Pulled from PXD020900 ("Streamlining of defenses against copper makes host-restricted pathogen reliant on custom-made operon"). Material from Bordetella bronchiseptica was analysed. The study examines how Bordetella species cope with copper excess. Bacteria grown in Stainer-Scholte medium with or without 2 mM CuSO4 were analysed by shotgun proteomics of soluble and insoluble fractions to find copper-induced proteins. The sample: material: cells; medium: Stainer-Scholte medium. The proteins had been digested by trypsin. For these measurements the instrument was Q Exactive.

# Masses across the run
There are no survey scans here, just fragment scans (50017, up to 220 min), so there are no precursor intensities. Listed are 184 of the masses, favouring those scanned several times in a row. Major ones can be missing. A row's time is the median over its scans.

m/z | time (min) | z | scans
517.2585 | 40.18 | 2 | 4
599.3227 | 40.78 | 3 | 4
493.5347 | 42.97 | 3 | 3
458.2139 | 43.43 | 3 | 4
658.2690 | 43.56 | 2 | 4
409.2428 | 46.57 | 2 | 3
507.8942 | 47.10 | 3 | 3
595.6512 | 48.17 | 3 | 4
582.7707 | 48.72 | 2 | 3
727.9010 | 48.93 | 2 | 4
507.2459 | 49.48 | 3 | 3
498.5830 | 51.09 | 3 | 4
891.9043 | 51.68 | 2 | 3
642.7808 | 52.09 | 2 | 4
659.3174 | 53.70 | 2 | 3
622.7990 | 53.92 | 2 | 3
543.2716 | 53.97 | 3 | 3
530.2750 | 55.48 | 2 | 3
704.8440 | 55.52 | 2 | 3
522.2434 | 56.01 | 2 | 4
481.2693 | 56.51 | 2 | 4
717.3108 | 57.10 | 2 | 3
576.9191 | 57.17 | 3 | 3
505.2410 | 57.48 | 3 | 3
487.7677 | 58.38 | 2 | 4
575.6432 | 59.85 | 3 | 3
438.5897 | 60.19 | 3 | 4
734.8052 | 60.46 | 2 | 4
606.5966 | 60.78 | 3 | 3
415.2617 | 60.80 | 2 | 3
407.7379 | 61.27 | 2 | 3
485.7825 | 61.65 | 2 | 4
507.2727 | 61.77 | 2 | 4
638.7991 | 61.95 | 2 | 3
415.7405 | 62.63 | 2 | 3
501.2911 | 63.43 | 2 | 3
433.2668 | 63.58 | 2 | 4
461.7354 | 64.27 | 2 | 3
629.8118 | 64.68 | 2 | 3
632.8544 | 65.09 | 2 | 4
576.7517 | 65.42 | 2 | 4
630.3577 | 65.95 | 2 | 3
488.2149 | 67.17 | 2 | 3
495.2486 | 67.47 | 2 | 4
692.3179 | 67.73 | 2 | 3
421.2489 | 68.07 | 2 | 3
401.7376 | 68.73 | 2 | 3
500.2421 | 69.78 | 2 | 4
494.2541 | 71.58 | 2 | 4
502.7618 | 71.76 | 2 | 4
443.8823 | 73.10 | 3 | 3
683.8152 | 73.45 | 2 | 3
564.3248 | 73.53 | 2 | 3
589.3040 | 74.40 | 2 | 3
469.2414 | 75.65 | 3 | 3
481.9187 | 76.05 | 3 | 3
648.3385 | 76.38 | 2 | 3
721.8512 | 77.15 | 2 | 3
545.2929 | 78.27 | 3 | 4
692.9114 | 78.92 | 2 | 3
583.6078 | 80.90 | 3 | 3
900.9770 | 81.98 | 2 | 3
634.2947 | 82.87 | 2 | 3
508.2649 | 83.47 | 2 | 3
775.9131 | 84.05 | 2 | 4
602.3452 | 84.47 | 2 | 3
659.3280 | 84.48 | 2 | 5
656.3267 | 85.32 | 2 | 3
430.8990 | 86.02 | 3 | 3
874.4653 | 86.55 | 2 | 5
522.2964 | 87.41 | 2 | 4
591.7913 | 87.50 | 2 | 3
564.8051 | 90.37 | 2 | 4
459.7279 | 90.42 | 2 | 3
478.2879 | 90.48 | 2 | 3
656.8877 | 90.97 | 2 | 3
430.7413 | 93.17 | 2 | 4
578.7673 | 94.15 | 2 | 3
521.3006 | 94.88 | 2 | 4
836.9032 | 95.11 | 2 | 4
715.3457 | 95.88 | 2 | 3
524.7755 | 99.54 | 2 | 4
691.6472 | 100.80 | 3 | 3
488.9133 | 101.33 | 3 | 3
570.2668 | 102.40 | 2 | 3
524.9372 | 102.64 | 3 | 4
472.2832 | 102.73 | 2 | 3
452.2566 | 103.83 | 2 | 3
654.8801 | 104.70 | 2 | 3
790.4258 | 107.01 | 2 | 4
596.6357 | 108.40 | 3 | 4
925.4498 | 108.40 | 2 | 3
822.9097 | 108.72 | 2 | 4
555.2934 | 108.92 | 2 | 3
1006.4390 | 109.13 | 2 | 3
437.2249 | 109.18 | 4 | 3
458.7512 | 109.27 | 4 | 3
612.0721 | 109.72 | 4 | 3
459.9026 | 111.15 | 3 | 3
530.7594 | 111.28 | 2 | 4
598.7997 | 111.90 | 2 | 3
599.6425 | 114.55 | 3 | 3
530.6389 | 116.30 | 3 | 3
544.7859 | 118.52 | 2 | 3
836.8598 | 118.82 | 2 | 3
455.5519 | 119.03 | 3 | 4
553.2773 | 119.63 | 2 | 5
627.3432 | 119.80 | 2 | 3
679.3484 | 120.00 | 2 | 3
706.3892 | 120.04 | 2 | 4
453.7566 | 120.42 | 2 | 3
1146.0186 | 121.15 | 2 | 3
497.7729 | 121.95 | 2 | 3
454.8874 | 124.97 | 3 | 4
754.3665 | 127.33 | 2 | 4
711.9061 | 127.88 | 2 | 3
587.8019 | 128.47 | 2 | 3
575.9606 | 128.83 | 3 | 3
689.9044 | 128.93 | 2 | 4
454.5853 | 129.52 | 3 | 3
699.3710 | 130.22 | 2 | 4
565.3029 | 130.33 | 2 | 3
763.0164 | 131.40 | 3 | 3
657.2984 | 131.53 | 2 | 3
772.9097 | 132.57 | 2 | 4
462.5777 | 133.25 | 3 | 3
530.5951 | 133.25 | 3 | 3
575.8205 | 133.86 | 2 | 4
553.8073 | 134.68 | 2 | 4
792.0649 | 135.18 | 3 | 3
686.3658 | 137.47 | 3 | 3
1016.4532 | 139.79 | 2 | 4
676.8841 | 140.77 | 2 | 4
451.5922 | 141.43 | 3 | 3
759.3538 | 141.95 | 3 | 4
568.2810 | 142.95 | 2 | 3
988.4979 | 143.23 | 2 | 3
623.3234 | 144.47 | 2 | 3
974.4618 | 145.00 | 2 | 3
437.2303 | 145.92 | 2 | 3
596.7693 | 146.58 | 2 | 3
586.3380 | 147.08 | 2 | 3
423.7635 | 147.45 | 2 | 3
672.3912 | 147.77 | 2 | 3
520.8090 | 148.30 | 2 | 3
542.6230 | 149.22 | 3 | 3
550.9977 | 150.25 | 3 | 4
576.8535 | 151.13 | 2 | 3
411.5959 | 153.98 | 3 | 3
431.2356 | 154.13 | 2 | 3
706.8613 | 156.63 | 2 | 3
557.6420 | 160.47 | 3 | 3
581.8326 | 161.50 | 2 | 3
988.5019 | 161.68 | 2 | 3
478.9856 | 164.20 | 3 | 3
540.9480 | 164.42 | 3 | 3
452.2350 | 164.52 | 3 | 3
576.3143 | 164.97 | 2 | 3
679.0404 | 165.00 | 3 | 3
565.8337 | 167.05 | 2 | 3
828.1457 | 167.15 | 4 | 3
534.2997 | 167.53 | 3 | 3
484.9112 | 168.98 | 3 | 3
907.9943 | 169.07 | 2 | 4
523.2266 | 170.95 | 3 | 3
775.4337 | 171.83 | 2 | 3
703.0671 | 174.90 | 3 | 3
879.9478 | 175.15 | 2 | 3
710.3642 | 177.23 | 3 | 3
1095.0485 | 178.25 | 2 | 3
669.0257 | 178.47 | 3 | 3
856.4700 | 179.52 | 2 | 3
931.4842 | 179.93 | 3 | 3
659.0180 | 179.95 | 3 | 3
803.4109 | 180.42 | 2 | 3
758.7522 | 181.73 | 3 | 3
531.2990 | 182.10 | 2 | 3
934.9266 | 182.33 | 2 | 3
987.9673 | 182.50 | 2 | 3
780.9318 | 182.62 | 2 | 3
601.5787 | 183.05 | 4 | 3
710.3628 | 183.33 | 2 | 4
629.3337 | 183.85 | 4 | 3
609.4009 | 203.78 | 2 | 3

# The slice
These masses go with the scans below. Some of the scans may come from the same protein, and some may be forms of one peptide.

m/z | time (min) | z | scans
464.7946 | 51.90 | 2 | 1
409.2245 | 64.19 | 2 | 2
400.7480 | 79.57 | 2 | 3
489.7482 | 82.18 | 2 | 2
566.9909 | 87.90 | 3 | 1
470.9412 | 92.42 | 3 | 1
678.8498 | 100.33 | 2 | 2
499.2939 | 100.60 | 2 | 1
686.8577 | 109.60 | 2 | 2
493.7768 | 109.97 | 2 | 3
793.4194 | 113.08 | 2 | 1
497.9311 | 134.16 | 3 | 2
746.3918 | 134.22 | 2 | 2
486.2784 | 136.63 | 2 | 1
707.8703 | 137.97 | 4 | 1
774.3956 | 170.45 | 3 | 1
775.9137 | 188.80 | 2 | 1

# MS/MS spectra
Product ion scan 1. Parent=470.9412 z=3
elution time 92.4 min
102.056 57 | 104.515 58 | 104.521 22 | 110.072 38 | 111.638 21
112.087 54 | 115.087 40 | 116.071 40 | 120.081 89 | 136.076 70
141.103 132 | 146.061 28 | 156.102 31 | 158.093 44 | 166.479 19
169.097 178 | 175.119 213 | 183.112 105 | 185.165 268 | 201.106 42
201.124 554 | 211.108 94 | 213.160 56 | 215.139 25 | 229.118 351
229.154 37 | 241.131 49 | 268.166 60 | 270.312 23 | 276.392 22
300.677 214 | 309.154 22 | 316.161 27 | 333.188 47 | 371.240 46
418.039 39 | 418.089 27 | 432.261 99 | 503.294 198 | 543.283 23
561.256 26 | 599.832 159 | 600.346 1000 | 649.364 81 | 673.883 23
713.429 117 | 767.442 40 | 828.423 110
Peak assignments:
175.119 y1 +R
561.256 y5
828.423 y8 +PAV
543.283 y10++ +TR
599.832 y11++ +L
649.364 y12++ +V
213.160 b2 +LV
158.093 y1-NH3
185.165 a2
102.056 immonium E
112.087 immonium R-NH3
Suggested sequence: LVLTRPAVEAGER (confidence 99%)
Protein: PhoH-like protein (L490_1125, A0ABR4R8A5)
Probably mixed in: EVIPAVSAR/2 at m/z 471.28, with b2 229.118, y3 333.188, y5 503.294, y6 600.346, y7 713.429

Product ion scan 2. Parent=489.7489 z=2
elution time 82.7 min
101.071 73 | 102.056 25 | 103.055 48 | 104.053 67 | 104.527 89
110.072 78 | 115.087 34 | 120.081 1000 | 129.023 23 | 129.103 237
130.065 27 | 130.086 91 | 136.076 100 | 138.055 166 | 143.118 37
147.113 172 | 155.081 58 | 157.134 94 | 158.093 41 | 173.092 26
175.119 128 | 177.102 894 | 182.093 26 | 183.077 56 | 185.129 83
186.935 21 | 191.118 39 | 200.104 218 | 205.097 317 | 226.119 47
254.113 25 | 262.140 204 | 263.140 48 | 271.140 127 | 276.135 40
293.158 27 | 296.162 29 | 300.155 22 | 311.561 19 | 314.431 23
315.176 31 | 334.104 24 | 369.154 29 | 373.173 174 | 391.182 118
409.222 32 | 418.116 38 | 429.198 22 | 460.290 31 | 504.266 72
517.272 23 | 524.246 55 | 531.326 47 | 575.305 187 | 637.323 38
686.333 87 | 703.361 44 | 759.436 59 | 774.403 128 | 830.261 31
Peak assignments:
147.113 y1 +K
262.140 y2 +D
391.182 y3 +E
504.266 y4 +I
575.305 y5 +A
703.361 y6 +Q
774.403 y7 +A
205.097 b2 +GF
276.135 b3 +A
129.103 y1-H2O
130.086 y1-NH3
373.173 y3-H2O
686.333 y6-NH3
177.102 a2
157.134 AI-CO internal
185.129 AI internal
200.104 AQ internal
271.140 AQA internal
429.198 AIED internal
101.071 immonium Q
102.056 immonium E
120.081 immonium F
Suggested sequence: GFAQAIEDK (confidence 99%)
Protein: Indole-3-glycerol phosphate synthase (trpC, Q7WEK6)

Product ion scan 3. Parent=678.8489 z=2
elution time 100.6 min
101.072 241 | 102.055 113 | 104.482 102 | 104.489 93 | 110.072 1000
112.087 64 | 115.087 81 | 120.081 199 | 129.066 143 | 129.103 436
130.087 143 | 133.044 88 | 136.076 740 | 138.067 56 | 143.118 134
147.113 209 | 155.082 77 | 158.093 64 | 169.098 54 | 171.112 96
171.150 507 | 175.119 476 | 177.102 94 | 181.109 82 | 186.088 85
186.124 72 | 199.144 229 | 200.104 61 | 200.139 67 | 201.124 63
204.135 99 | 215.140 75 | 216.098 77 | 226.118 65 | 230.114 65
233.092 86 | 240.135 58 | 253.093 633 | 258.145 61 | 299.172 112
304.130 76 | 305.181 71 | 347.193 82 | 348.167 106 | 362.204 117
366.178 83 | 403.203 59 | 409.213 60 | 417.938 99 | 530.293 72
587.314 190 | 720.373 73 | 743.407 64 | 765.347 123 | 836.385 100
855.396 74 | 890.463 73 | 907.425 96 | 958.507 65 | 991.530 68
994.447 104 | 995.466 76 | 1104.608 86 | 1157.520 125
Peak assignments:
147.113 y1 +K
204.135 y2 +G
305.181 y3 +T
362.204 y4 +G
530.293 y6 +PA
587.314 y7 +G
743.407 y9 +GV
890.463 y10 +F
991.530 y11 +T
1104.608 y12 +I
253.093 b2 +HD
366.178 b3 +I
129.103 y1-H2O
130.087 y1-NH3
186.124 y2-H2O
348.167 b3-H2O
216.098 GTG internal
226.118 GPA internal
230.114 AGT internal
110.072 immonium H
120.081 immonium F
Suggested sequence: HDITFGVGPAGTGK (confidence 99%)
Protein: PhoH-like protein (L490_1125, A0ABR4R8A5)

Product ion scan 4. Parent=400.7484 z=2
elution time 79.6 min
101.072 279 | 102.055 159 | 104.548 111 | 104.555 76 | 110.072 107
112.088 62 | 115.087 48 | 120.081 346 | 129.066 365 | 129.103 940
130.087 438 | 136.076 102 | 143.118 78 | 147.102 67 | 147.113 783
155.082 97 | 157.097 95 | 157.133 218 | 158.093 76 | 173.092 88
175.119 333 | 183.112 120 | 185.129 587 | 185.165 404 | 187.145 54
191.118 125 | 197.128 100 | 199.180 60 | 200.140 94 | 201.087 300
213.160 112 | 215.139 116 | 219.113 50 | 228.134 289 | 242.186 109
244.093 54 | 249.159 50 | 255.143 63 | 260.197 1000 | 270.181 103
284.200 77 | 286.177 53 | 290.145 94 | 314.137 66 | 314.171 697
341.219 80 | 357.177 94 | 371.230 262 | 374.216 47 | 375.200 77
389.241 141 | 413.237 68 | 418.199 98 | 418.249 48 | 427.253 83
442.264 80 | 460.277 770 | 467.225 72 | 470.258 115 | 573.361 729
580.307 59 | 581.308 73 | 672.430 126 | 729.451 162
Peak assignments:
147.113 y1 +K
260.197 y2 +I
389.241 y3 +E
460.277 y4 +A
573.361 y5 +I
672.430 y6 +V
729.451 y7 +G
129.066 b2 +AG
228.134 b3 +V
341.219 b4 +I
129.103 y1-H2O
130.087 y1-NH3
242.186 y2-H2O
371.230 y3-H2O
442.264 y4-H2O
101.072 a2
200.140 a3
157.097 GV internal
157.133 IA-CO internal
173.092 AE-CO internal
185.129 IA internal
185.165 VI-CO internal
201.087 AE internal
213.160 VI internal
270.181 GVI internal
314.171 IAE internal
413.237 VIAE internal
427.253 IAEI internal
102.055 immonium E
Suggested sequence: AGVIAEIK (confidence 99%)
Protein: Indole-3-glycerol phosphate synthase (trpC, Q7WEK6)

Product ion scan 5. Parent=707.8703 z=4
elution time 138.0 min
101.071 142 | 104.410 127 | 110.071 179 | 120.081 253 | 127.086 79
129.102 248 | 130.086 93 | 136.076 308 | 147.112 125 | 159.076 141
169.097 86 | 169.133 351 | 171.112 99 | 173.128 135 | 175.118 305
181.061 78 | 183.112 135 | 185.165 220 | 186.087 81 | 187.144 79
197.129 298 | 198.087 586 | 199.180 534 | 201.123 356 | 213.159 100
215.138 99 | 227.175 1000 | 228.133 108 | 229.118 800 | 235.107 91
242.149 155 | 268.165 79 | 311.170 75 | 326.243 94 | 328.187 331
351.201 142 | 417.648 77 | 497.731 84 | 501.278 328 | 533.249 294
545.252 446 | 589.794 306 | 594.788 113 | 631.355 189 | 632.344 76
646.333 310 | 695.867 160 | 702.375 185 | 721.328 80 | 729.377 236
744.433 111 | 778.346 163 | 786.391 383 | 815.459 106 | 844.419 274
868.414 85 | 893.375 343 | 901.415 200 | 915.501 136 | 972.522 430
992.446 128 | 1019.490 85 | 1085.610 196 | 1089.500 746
Peak assignments: no assignments
Suggested sequence: none found

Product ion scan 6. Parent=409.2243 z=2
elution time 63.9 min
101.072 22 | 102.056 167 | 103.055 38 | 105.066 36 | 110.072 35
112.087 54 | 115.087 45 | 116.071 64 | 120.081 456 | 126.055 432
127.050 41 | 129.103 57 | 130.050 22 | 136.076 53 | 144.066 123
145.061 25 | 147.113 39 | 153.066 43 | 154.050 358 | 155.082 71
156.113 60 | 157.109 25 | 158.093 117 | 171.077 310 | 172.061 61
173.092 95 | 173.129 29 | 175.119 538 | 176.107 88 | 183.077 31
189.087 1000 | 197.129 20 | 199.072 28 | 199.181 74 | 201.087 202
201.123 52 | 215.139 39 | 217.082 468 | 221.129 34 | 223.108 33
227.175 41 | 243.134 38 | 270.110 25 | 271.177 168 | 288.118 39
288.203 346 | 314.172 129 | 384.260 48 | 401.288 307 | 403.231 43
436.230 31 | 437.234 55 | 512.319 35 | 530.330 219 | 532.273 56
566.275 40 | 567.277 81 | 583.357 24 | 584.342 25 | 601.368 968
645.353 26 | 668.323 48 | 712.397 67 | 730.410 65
Peak assignments:
175.119 y1 +R
288.203 y2 +L
401.288 y3 +L
530.330 y4 +E
601.368 y5 +A
730.410 y6 +E
217.082 b2 +SE
288.118 b3 +A
157.109 y1-H2O
158.093 y1-NH3
271.177 y2-NH3
384.260 y3-NH3
512.319 y4-H2O
583.357 y5-H2O
584.342 y5-NH3
712.397 y6-H2O
199.072 b2-H2O
270.110 b3-H2O
189.087 a2
173.092 EA-CO internal
183.077 EA-H2O internal
199.181 LL-CO internal
201.087 EA internal
215.139 EL-CO internal
227.175 LL internal
243.134 EL internal
314.172 AEL internal
102.056 immonium E
112.087 immonium R-NH3
Suggested sequence: SEAELLR (confidence 99%)
Protein: Indole-3-glycerol phosphate synthase (trpC, Q7WEK6)

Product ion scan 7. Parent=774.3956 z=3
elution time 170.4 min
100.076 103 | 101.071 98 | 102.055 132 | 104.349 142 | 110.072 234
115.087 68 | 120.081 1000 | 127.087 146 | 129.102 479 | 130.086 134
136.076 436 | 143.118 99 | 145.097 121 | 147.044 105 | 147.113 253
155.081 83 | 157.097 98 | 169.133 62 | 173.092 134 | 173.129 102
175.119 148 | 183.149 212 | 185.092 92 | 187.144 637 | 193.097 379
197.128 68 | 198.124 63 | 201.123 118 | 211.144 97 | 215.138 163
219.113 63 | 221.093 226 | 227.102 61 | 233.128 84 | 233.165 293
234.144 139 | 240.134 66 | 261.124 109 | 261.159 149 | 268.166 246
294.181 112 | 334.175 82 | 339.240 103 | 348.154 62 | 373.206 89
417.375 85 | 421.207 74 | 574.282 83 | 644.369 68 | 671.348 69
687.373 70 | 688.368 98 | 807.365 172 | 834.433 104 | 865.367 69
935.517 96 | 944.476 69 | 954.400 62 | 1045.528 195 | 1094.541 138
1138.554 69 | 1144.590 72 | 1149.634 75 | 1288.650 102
Peak assignments: no assignments
Suggested sequence: unassigned

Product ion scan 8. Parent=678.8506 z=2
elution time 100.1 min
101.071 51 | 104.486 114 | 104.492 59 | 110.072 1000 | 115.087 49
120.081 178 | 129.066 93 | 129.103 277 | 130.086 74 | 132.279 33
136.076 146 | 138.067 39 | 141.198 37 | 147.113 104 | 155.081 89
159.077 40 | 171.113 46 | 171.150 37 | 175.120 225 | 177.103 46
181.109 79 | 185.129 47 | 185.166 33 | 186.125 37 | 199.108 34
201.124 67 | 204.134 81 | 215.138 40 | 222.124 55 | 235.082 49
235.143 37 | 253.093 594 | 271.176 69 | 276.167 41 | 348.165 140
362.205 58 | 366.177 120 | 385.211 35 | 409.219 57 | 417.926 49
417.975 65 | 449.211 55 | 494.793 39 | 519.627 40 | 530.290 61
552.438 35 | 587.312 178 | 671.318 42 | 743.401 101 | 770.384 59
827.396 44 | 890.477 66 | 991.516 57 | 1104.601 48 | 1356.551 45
The same precursor as scan 3. Shared peaks include scan 3's y2, y4, y6, y7, y9, y10, y11 and y12.
Peak assignments:
147.113 y1 +K
204.134 y2 +G
362.205 y4 +GT
530.290 y6 +PA
587.312 y7 +G
743.401 y9 +GV
890.477 y10 +F
991.516 y11 +T
1104.601 y12 +I
253.093 b2 +HD
366.177 b3 +I
671.318 b6 +TFG
770.384 b7 +V
827.396 b8 +G
129.103 y1-H2O
130.086 y1-NH3
186.125 y2-H2O
235.082 b2-H2O
348.165 b3-H2O
449.211 b4-H2O
101.071 AG-CO internal
129.066 AG internal
155.081 GP internal
159.077 GT internal
215.138 IT internal
110.072 immonium H
120.081 immonium F
Suggested sequence: HDITFGVGPAGTGK (confidence 99%)
Protein: PhoH-like protein (L490_1125, A0ABR4R8A5)

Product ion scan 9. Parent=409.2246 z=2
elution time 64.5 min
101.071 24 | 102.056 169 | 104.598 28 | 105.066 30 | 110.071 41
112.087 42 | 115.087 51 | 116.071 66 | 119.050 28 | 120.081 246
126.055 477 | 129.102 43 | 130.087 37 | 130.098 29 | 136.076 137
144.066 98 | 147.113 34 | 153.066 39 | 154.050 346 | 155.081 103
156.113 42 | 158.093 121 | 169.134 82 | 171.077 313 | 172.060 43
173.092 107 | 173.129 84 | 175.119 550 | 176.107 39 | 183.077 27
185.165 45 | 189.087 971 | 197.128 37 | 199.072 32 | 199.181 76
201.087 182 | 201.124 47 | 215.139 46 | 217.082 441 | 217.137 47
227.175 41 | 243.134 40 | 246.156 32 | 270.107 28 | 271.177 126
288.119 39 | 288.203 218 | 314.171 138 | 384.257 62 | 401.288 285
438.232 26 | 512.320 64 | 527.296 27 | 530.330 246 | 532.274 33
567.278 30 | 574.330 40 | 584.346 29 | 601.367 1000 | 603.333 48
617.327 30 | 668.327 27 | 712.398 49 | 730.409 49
Same precursor as scan 6. Recurring here: that scan's b2, b3, y1, y2, y3, y4, y5 and y6.
Peak assignments:
175.119 y1 +R
288.203 y2 +L
401.288 y3 +L
530.330 y4 +E
601.367 y5 +A
730.409 y6 +E
217.082 b2 +SE
288.119 b3 +A
158.093 y1-NH3
271.177 y2-NH3
384.257 y3-NH3
512.320 y4-H2O
584.346 y5-NH3
712.398 y6-H2O
199.072 b2-H2O
270.107 b3-H2O
189.087 a2
173.092 EA-CO internal
183.077 EA-H2O internal
199.181 LL-CO internal
201.087 EA internal
215.139 EL-CO internal
227.175 LL internal
243.134 EL internal
314.171 AEL internal
102.056 immonium E
112.087 immonium R-NH3
Suggested sequence: SEAELLR (confidence 99%)
Protein: Indole-3-glycerol phosphate synthase (trpC, Q7WEK6)

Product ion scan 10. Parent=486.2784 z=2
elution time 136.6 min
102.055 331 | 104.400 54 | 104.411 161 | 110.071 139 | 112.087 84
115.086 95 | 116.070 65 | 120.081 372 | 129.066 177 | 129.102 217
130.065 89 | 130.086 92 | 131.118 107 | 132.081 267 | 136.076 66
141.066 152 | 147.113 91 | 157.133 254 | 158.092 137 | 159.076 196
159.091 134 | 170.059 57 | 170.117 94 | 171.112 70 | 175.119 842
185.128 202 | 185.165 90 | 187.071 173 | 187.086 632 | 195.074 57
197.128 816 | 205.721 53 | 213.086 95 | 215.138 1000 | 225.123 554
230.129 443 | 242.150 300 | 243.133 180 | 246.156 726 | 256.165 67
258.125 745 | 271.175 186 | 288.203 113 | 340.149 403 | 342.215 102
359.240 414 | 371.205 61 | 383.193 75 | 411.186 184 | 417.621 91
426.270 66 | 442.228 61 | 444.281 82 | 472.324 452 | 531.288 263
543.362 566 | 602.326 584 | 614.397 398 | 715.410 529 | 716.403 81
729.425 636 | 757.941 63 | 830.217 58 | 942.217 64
Peak assignments:
175.119 y1 +R
288.203 y2 +L
359.240 y3 +A
472.324 y4 +L
543.362 y5 +A
614.397 y6 +A
729.425 y7 +D
243.133 b2 +EL
158.092 y1-NH3
271.175 y2-NH3
342.215 y3-NH3
225.123 b2-H2O
340.149 b3-H2O
411.186 b4-H2O
102.055 a1
215.138 a2
157.133 AL-CO internal
159.076 DA-CO internal
185.128 AL internal
187.071 DA internal
256.165 AAL internal
112.087 immonium R-NH3
Suggested sequence: ELDAALALR (confidence 99%)
Protein: Indole-3-glycerol phosphate synthase (trpC, Q7WEK6)
Probably mixed in: AWIAGLDAR/2 at m/z 486.77, with y2 246.156, b2 258.125, b3 371.205, y5 531.288, y6 602.326, y7 715.410

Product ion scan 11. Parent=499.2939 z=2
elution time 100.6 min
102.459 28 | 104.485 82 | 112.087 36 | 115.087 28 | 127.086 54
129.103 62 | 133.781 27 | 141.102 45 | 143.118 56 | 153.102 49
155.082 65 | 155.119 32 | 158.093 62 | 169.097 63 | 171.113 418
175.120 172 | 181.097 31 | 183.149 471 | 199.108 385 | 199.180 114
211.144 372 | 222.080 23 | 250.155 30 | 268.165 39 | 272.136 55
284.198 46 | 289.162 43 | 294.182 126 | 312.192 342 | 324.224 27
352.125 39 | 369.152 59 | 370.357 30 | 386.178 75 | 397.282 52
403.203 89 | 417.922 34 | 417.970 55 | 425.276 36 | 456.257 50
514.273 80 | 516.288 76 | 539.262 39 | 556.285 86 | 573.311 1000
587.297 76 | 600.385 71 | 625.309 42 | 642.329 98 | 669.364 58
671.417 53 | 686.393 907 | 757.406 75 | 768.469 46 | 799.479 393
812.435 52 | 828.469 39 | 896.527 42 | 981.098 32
Peak assignments:
175.120 y1 +R
289.162 y2 +N
403.203 y3 +N
516.288 y4 +I
573.311 y5 +G
686.393 y6 +I
799.479 y7 +L
896.527 y8 +P
199.108 b2 +TP
312.192 b3 +L
425.276 b4 +I
158.093 y1-NH3
272.136 y2-NH3
386.178 y3-NH3
556.285 y5-NH3
669.364 y6-NH3
181.097 b2-H2O
294.182 b3-H2O
171.113 a2
284.198 a3
397.282 a4
183.149 PL-CO internal
211.144 PL internal
112.087 immonium R-NH3
Suggested sequence: TPLIGINNR (confidence 99%)
Protein: Indole-3-glycerol phosphate synthase (trpC, Q7WEK6)

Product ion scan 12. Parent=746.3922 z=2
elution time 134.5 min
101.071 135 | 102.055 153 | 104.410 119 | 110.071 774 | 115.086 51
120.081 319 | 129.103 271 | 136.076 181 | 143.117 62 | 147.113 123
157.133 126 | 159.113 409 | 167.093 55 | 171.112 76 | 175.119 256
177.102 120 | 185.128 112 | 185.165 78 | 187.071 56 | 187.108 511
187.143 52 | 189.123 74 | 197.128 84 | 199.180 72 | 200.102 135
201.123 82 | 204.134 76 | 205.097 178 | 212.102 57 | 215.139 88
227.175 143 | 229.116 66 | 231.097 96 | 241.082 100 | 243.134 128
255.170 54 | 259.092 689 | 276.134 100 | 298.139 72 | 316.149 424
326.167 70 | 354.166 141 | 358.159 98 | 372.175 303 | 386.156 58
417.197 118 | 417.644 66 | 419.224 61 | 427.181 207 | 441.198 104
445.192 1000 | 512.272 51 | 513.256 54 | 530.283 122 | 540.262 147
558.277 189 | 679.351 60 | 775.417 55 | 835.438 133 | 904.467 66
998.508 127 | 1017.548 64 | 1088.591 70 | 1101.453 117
Against scan 2, the neutral mass is about 513.29 Da heavier. The peaks in common include scan 2's b2, b3 and y1. Shifted by that mass: scan 2's y3 to 904.467 (y8 here), y4 to 1017.548 (y9 here), y5 to 1088.591 (y10 here).
Peak assignments:
147.113 y1 +K
204.134 y2 +G
419.224 y4 +SQ
904.467 y8
1017.548 y9 +I
1088.591 y10 +A
205.097 b2 +GF
276.134 b3 +A
129.103 y1-H2O
187.108 y2-NH3
177.102 a2
101.071 immonium Q
102.055 immonium E
120.081 immonium F
Suggested sequence: GFAQAIEDKISQGK (confidence 99%)
Protein: Indole-3-glycerol phosphate synthase (trpC, Q7WEK6)

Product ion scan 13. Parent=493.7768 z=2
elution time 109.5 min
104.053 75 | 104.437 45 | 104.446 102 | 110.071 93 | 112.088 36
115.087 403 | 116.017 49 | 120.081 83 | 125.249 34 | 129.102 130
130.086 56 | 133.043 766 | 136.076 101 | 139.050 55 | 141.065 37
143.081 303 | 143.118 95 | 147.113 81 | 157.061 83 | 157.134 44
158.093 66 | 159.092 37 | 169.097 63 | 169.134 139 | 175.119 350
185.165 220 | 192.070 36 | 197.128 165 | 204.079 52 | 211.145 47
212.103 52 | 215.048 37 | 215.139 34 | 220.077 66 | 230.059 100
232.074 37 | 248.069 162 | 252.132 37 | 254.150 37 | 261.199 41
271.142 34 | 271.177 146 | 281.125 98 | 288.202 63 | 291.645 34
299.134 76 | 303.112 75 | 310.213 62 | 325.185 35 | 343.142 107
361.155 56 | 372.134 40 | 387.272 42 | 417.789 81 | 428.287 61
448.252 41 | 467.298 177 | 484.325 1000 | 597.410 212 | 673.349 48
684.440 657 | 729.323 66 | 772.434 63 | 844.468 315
Peak assignments:
175.119 y1 +R
288.202 y2 +L
387.272 y3 +V
484.325 y4 +P
597.410 y5 +L
684.440 y6 +S
844.468 y7 +C[+57.0215]
143.081 b2 +AA
303.112 b3 +C[+57.0215]
158.093 y1-NH3
271.177 y2-NH3
467.298 y4-NH3
372.134 b4-H2O
115.087 a2
169.134 PV-CO internal
197.128 PV internal
204.079 AC[+57.0215]-CO internal
211.145 LP internal
220.077 C[+57.0215]S-CO internal
230.059 C[+57.0215]S-H2O internal
232.074 AC[+57.0215] internal
248.069 C[+57.0215]S internal
310.213 LPV internal
343.142 C[+57.0215]SL-H2O internal
361.155 C[+57.0215]SL internal
112.088 immonium R-NH3
133.043 immonium C(cam)
Suggested sequence: AAC[+57.0215]SLPVLR (confidence 99%)
Protein: Indole-3-glycerol phosphate synthase (trpC, Q7WEK6)

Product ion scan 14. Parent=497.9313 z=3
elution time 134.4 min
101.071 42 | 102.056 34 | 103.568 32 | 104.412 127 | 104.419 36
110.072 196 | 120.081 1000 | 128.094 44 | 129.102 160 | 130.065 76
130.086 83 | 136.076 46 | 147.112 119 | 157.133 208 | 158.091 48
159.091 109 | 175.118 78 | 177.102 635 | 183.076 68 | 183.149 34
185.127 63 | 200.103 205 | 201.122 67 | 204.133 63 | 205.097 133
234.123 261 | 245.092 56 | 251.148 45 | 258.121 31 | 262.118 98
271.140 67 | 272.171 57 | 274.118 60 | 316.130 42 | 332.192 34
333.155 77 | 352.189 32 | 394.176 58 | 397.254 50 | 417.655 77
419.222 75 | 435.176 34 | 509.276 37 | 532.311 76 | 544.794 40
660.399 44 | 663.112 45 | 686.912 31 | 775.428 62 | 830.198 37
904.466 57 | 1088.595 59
The same neutral mass as scan 12, at another charge and at about the same time. Shared peaks include that scan's b2, y1, y2, y4, y8 and y10.
Peak assignments:
147.112 y1 +K
204.133 y2 +G
332.192 y3 +Q
419.222 y4 +S
532.311 y5 +I
660.399 y6 +K
775.428 y7 +D
904.466 y8 +E
509.276 y9++ +I
1088.595 y10 +A
544.794 y10++
205.097 b2 +GF
129.102 y1-H2O
130.086 y1-NH3
258.121 b3-H2O
177.102 a2
157.133 AI-CO internal
185.127 AI internal
200.103 AQ internal
201.122 IS internal
271.140 AQA internal
101.071 immonium Q
102.056 immonium E
120.081 immonium F
Suggested sequence: GFAQAIEDKISQGK (confidence 99%)
Protein: Indole-3-glycerol phosphate synthase (trpC, Q7WEK6)

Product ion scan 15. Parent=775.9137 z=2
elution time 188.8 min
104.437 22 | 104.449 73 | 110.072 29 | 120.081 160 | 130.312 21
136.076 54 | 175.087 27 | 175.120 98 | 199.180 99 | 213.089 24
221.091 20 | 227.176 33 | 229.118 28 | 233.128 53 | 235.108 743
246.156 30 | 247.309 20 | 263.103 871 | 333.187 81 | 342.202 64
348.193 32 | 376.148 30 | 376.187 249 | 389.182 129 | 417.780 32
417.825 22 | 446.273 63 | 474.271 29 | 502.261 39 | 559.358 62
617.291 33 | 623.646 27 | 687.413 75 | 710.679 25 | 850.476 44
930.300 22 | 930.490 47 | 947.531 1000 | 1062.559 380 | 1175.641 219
Peak assignments:
175.120 y1 +R
246.156 y2 +A
333.187 y3 +S
446.273 y4 +I
559.358 y5 +I
687.413 y6 +Q
850.476 y7 +Y
947.531 y8 +P
474.271 y8++
1062.559 y9 +D
1175.641 y10 +I
263.103 b2 +DF
376.187 b3 +I
235.108 a2
348.193 a3
199.180 II-CO internal
227.176 II internal
229.118 ID internal
342.202 IID internal
376.148 DPY internal
389.182 PYQ internal
120.081 immonium F
136.076 immonium Y
Suggested sequence: DFIIDPYQIISAR (confidence 99%)
Protein: Indole-3-glycerol phosphate synthase (trpC, Q7WEK6)

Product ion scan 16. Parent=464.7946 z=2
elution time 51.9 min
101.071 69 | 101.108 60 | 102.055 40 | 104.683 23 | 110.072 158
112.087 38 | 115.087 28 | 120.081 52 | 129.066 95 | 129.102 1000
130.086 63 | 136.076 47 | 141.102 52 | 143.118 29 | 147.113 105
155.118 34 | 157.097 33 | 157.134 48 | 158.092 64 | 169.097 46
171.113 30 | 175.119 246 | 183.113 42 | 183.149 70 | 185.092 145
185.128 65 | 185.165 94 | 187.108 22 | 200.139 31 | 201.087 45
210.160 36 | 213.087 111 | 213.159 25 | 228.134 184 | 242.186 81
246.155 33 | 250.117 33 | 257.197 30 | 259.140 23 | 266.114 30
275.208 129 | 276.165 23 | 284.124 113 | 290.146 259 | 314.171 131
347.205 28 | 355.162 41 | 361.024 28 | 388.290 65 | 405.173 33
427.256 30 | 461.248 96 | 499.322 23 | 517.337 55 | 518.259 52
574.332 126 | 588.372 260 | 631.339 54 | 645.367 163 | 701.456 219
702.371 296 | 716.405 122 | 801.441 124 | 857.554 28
Compared with scan 4, this peptide measures about 128.09 Da heavier. The peaks in common include that scan's b2, b3 and y1. Shifted by that mass: that scan's y2 to 388.290 (y3 here), y3 to 517.337 (y4 here), y4 to 588.372 (y5 here), y5 to 701.456 (y6 here), y7 to 857.554 (y8 here).
Peak assignments:
147.113 y1 +K
275.208 y2 +K
388.290 y3 +I
517.337 y4 +E
588.372 y5 +A
701.456 y6 +I
857.554 y8 +GV
129.066 b2 +AG
228.134 b3 +V
129.102 y1-H2O
130.086 y1-NH3
257.197 y2-H2O
499.322 y4-H2O
101.071 a2
200.139 a3
314.171 IAE internal
427.256 IAEI internal
101.108 immonium K
102.055 immonium E
Suggested sequence: AGVIAEIKK (confidence 99%)
Protein: Indole-3-glycerol phosphate synthase (trpC, Q7WEK6)

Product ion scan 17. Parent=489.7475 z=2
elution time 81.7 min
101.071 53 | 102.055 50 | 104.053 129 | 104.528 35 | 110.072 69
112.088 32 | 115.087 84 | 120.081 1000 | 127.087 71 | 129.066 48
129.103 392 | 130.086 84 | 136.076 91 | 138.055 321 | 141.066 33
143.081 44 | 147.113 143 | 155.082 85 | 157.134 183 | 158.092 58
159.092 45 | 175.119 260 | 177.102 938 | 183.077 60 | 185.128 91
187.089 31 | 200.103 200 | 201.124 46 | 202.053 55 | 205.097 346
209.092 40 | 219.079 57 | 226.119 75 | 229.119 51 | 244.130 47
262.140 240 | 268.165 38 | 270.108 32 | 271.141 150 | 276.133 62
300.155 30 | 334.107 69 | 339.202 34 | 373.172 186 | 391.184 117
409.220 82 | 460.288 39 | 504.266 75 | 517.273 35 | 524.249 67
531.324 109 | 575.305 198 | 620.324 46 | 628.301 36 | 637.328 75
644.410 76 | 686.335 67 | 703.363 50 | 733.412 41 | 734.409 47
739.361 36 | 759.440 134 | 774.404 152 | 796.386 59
The same precursor as scan 2. Shared peaks include scan 2's b3, y1, y2, y3, y4, y5, y6 and y7.
Peak assignments:
147.113 y1 +K
262.140 y2 +D
391.184 y3 +E
504.266 y4 +I
575.305 y5 +A
703.363 y6 +Q
774.404 y7 +A
205.097 b2 +GF
276.133 b3 +A
129.103 y1-H2O
130.086 y1-NH3
244.130 y2-H2O
373.172 y3-H2O
686.335 y6-NH3
187.089 b2-H2O
177.102 a2
157.134 AI-CO internal
185.128 AI internal
200.103 AQ internal
271.141 AQA internal
101.071 immonium Q
102.055 immonium E
120.081 immonium F
Suggested sequence: GFAQAIEDK (confidence 99%)
Protein: Indole-3-glycerol phosphate synthase (trpC, Q7WEK6)

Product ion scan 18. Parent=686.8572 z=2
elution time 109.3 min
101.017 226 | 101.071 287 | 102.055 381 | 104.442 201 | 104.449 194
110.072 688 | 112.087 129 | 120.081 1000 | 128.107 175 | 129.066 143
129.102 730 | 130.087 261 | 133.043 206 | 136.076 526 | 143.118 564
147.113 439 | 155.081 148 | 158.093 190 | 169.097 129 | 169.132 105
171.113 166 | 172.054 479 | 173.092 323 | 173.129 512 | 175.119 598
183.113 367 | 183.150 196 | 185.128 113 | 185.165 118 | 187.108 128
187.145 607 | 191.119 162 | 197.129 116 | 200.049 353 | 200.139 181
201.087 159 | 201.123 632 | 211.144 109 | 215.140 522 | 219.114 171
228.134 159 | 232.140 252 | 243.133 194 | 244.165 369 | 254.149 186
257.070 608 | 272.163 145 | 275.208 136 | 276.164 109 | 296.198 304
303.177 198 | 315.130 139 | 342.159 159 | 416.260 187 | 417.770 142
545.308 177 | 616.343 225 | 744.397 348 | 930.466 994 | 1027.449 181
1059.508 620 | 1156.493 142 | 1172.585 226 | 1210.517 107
Peak assignments:
175.119 y1 +R
232.140 y2 +G
303.177 y3 +A
416.260 y4 +L
545.308 y5 +E
616.343 y6 +A
744.397 y7 +Q
930.466 y9 +GE
1059.508 y10 +E
1172.585 y11 +I
201.123 b2 +VT
158.093 y1-NH3
183.113 b2-H2O
296.198 b3-H2O
173.129 a2
315.130 GEQ internal
101.071 immonium Q
102.055 immonium E
112.087 immonium R-NH3
Suggested sequence: VTIEGEQAELAGR (confidence 99%)
Protein: PhoH-like protein (L490_1125, A0ABR4R8A5)

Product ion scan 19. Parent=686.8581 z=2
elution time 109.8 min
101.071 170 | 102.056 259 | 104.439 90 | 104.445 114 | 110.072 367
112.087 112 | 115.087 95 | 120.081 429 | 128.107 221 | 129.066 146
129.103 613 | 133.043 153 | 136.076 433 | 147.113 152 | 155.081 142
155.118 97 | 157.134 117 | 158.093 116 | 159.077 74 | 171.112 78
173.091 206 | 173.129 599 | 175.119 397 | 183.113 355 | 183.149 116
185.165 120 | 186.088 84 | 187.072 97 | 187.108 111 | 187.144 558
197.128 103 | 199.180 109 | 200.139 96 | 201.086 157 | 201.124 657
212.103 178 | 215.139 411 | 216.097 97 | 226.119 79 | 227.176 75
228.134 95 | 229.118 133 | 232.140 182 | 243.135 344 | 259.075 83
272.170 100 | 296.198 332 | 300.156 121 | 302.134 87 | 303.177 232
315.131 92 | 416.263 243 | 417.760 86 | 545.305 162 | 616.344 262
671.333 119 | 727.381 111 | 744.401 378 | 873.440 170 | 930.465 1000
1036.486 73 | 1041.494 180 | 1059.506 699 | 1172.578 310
Same precursor as scan 18. Shared peaks include scan 18's y2, y3, y4, y5, y6, y7, y9 and y10.
Peak assignments:
175.119 y1 +R
232.140 y2 +G
303.177 y3 +A
416.263 y4 +L
545.305 y5 +E
616.344 y6 +A
744.401 y7 +Q
873.440 y8 +E
930.465 y9 +G
1059.506 y10 +E
201.124 b2 +VT
158.093 y1-NH3
727.381 y7-NH3
1041.494 y10-H2O
183.113 b2-H2O
296.198 b3-H2O
173.129 a2
129.066 AG internal
159.077 EG-CO internal
173.091 AE-CO internal
187.072 EG internal
187.144 TI-CO internal
197.128 TI-H2O internal
201.086 AE internal
215.139 TI internal
243.135 IE internal
300.156 IEG internal
315.131 GEQ internal
101.071 immonium Q
102.056 immonium E
112.087 immonium R-NH3
Suggested sequence: VTIEGEQAELAGR (confidence 99%)
Protein: PhoH-like protein (L490_1125, A0ABR4R8A5)

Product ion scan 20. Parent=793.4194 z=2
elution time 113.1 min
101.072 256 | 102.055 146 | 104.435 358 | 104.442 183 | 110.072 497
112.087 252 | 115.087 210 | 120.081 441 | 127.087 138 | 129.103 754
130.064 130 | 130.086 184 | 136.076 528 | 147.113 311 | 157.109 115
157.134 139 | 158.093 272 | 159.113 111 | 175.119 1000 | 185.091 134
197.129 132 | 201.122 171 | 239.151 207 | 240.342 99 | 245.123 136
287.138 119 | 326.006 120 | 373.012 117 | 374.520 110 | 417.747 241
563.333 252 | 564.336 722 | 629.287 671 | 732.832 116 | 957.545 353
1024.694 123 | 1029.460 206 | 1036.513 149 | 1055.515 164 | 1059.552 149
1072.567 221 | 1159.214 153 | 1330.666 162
Peak assignments:
175.119 y1 +R
957.545 y9
1072.567 y10 +D
1330.666 y12 +EE
629.287 b5
1055.515 b9
157.109 y1-H2O
158.093 y1-NH3
245.123 y2-NH3
239.151 b2-NH3
101.072 immonium Q
102.055 immonium E
112.087 immonium R-NH3
Suggested sequence: VREEDLANQLGVSR (confidence 90%)
Protein: FCD domain protein (L490_1296, A0ABR4R8X2)

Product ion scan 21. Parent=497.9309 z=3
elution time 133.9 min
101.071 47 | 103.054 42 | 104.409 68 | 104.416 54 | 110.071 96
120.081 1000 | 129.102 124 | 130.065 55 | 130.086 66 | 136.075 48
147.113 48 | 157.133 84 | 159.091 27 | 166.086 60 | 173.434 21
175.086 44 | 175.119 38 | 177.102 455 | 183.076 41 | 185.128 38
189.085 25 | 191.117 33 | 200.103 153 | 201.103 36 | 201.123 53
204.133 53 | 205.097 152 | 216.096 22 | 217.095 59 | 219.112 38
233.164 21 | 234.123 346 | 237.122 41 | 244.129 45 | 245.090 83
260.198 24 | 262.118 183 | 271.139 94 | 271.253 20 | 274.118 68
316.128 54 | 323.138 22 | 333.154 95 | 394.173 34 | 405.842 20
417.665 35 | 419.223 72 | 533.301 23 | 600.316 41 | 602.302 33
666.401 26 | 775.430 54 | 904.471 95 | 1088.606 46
The same neutral mass as scan 12, in a different charge state. The peaks in common include that scan's b2, y1, y2, y4, y8 and y10.
Peak assignments:
147.113 y1 +K
204.133 y2 +G
419.223 y4 +SQ
775.430 y7 +DKI
904.471 y8 +E
1088.606 y10 +AI
205.097 b2 +GF
129.102 y1-H2O
130.086 y1-NH3
600.316 y11-NH3++
177.102 a2
157.133 AI-CO internal
185.128 AI internal
191.117 FA-CO internal
200.103 AQ internal
201.123 IS internal
216.096 SQ internal
219.112 FA internal
244.129 DK internal
271.139 AQA internal
101.071 immonium Q
120.081 immonium F
Suggested sequence: GFAQAIEDKISQGK (confidence 98%)
Protein: Indole-3-glycerol phosphate synthase (trpC, Q7WEK6)

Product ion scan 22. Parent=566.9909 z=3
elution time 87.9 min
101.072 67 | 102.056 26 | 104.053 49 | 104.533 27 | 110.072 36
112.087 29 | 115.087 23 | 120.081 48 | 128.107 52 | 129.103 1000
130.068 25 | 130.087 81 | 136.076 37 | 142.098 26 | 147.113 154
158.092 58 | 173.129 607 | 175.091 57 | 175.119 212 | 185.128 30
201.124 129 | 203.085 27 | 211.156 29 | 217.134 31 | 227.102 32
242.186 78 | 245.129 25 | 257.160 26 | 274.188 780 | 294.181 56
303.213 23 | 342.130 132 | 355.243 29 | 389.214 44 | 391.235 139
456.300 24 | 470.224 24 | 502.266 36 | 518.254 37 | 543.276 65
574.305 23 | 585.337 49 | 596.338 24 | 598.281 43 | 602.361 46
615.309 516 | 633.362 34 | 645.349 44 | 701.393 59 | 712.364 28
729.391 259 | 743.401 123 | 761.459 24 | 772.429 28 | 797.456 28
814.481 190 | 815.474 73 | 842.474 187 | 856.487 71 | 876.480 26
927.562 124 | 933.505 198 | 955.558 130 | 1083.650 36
Peak assignments:
175.119 y1 +R
274.188 y2 +V
389.214 y3 +D
518.254 y4 +E
615.309 y5 +P
743.401 y6 +K
856.487 y7 +L
355.243 b3 +RVV
456.300 b4 +T
585.337 b5 +E
729.391 b7 +SG
842.474 b8 +I
955.558 b9 +L
1083.650 b10 +K
158.092 y1-NH3
257.160 y2-NH3
598.281 y5-NH3
120.081 b2-NH3++
712.364 b7-NH3
701.393 a7
814.481 a8
927.562 a9
342.130 PED internal
470.224 KPED internal
102.056 immonium E
112.087 immonium R-NH3
Suggested sequence: RVVTESGILKPEDVR selected as M+1 (confidence 99%)
Protein: Indole-3-glycerol phosphate synthase (trpC, Q7WEK6)

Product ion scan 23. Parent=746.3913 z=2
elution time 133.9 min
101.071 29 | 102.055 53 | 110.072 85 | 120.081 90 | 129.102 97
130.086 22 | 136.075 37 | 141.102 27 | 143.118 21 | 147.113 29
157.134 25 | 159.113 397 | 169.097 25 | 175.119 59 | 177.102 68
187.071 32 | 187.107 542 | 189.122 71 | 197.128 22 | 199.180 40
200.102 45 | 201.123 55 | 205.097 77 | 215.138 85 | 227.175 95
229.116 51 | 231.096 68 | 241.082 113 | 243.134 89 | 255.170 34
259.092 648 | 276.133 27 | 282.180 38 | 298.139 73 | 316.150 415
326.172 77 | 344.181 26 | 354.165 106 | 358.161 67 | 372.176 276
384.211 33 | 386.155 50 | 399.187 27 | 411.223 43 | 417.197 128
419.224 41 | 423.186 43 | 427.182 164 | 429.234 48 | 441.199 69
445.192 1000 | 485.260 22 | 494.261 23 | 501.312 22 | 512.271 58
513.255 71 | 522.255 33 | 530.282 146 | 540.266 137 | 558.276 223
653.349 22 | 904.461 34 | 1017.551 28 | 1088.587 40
Same precursor as scan 12. The peaks in common include that scan's b2, b3, y1, y4, y8, y9 and y10.
Peak assignments:
147.113 y1 +K
419.224 y4 +SQG
904.461 y8
1017.551 y9 +I
1088.587 y10 +A
205.097 b2 +GF
276.133 b3 +A
129.102 y1-H2O
130.086 y1-NH3
187.107 y2-NH3
177.102 a2
101.071 immonium Q
102.055 immonium E
120.081 immonium F
Suggested sequence: GFAQAIEDKISQGK (confidence 90%)
Protein: Indole-3-glycerol phosphate synthase (trpC, Q7WEK6)

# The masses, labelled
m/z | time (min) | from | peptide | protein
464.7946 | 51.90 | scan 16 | AGVIAEIKK | trpC
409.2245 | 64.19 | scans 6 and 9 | SEAELLR | trpC
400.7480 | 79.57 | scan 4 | AGVIAEIK | trpC
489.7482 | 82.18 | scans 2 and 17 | GFAQAIEDK | trpC
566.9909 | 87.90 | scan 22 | RVVTESGILKPEDVR selected as M+1 | trpC
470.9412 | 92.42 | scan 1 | LVLTRPAVEAGER | PhoH-like protein (A0ABR4R8A5)
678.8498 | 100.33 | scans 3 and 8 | HDITFGVGPAGTGK | PhoH-like protein (A0ABR4R8A5)
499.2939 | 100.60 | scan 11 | TPLIGINNR | trpC
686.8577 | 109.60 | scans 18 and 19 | VTIEGEQAELAGR | PhoH-like protein (A0ABR4R8A5)
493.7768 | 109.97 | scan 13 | AAC[+57.0215]SLPVLR | trpC
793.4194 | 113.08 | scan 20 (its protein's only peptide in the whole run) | VREEDLANQLGVSR | FCD domain protein (A0ABR4R8X2) (rests on one peptide)
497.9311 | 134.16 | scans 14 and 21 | GFAQAIEDKISQGK | trpC
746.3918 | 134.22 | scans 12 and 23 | GFAQAIEDKISQGK | trpC
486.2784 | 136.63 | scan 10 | ELDAALALR | trpC
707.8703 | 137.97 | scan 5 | unknown | -
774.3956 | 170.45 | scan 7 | unknown | -
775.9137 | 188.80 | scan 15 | DFIIDPYQIISAR | trpC

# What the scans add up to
- Scans 1, 3, 8, 18 and 19: 3 peptides of PhoH-like protein (L490_1125, A0ABR4R8A5). These scans cover residues 54-66, 147-160 and 180-192 of its 340 residues.
- Scans 2, 4, 6, 9, 10, 11, 12, 13, 14, 15, 16, 17, 21, 22 and 23: 10 peptides of Indole-3-glycerol phosphate synthase (trpC, Q7WEK6). These scans cover residues 24-30, 40-62, 112-120, 122-134, 176-193 and 217-231 of its 262 residues.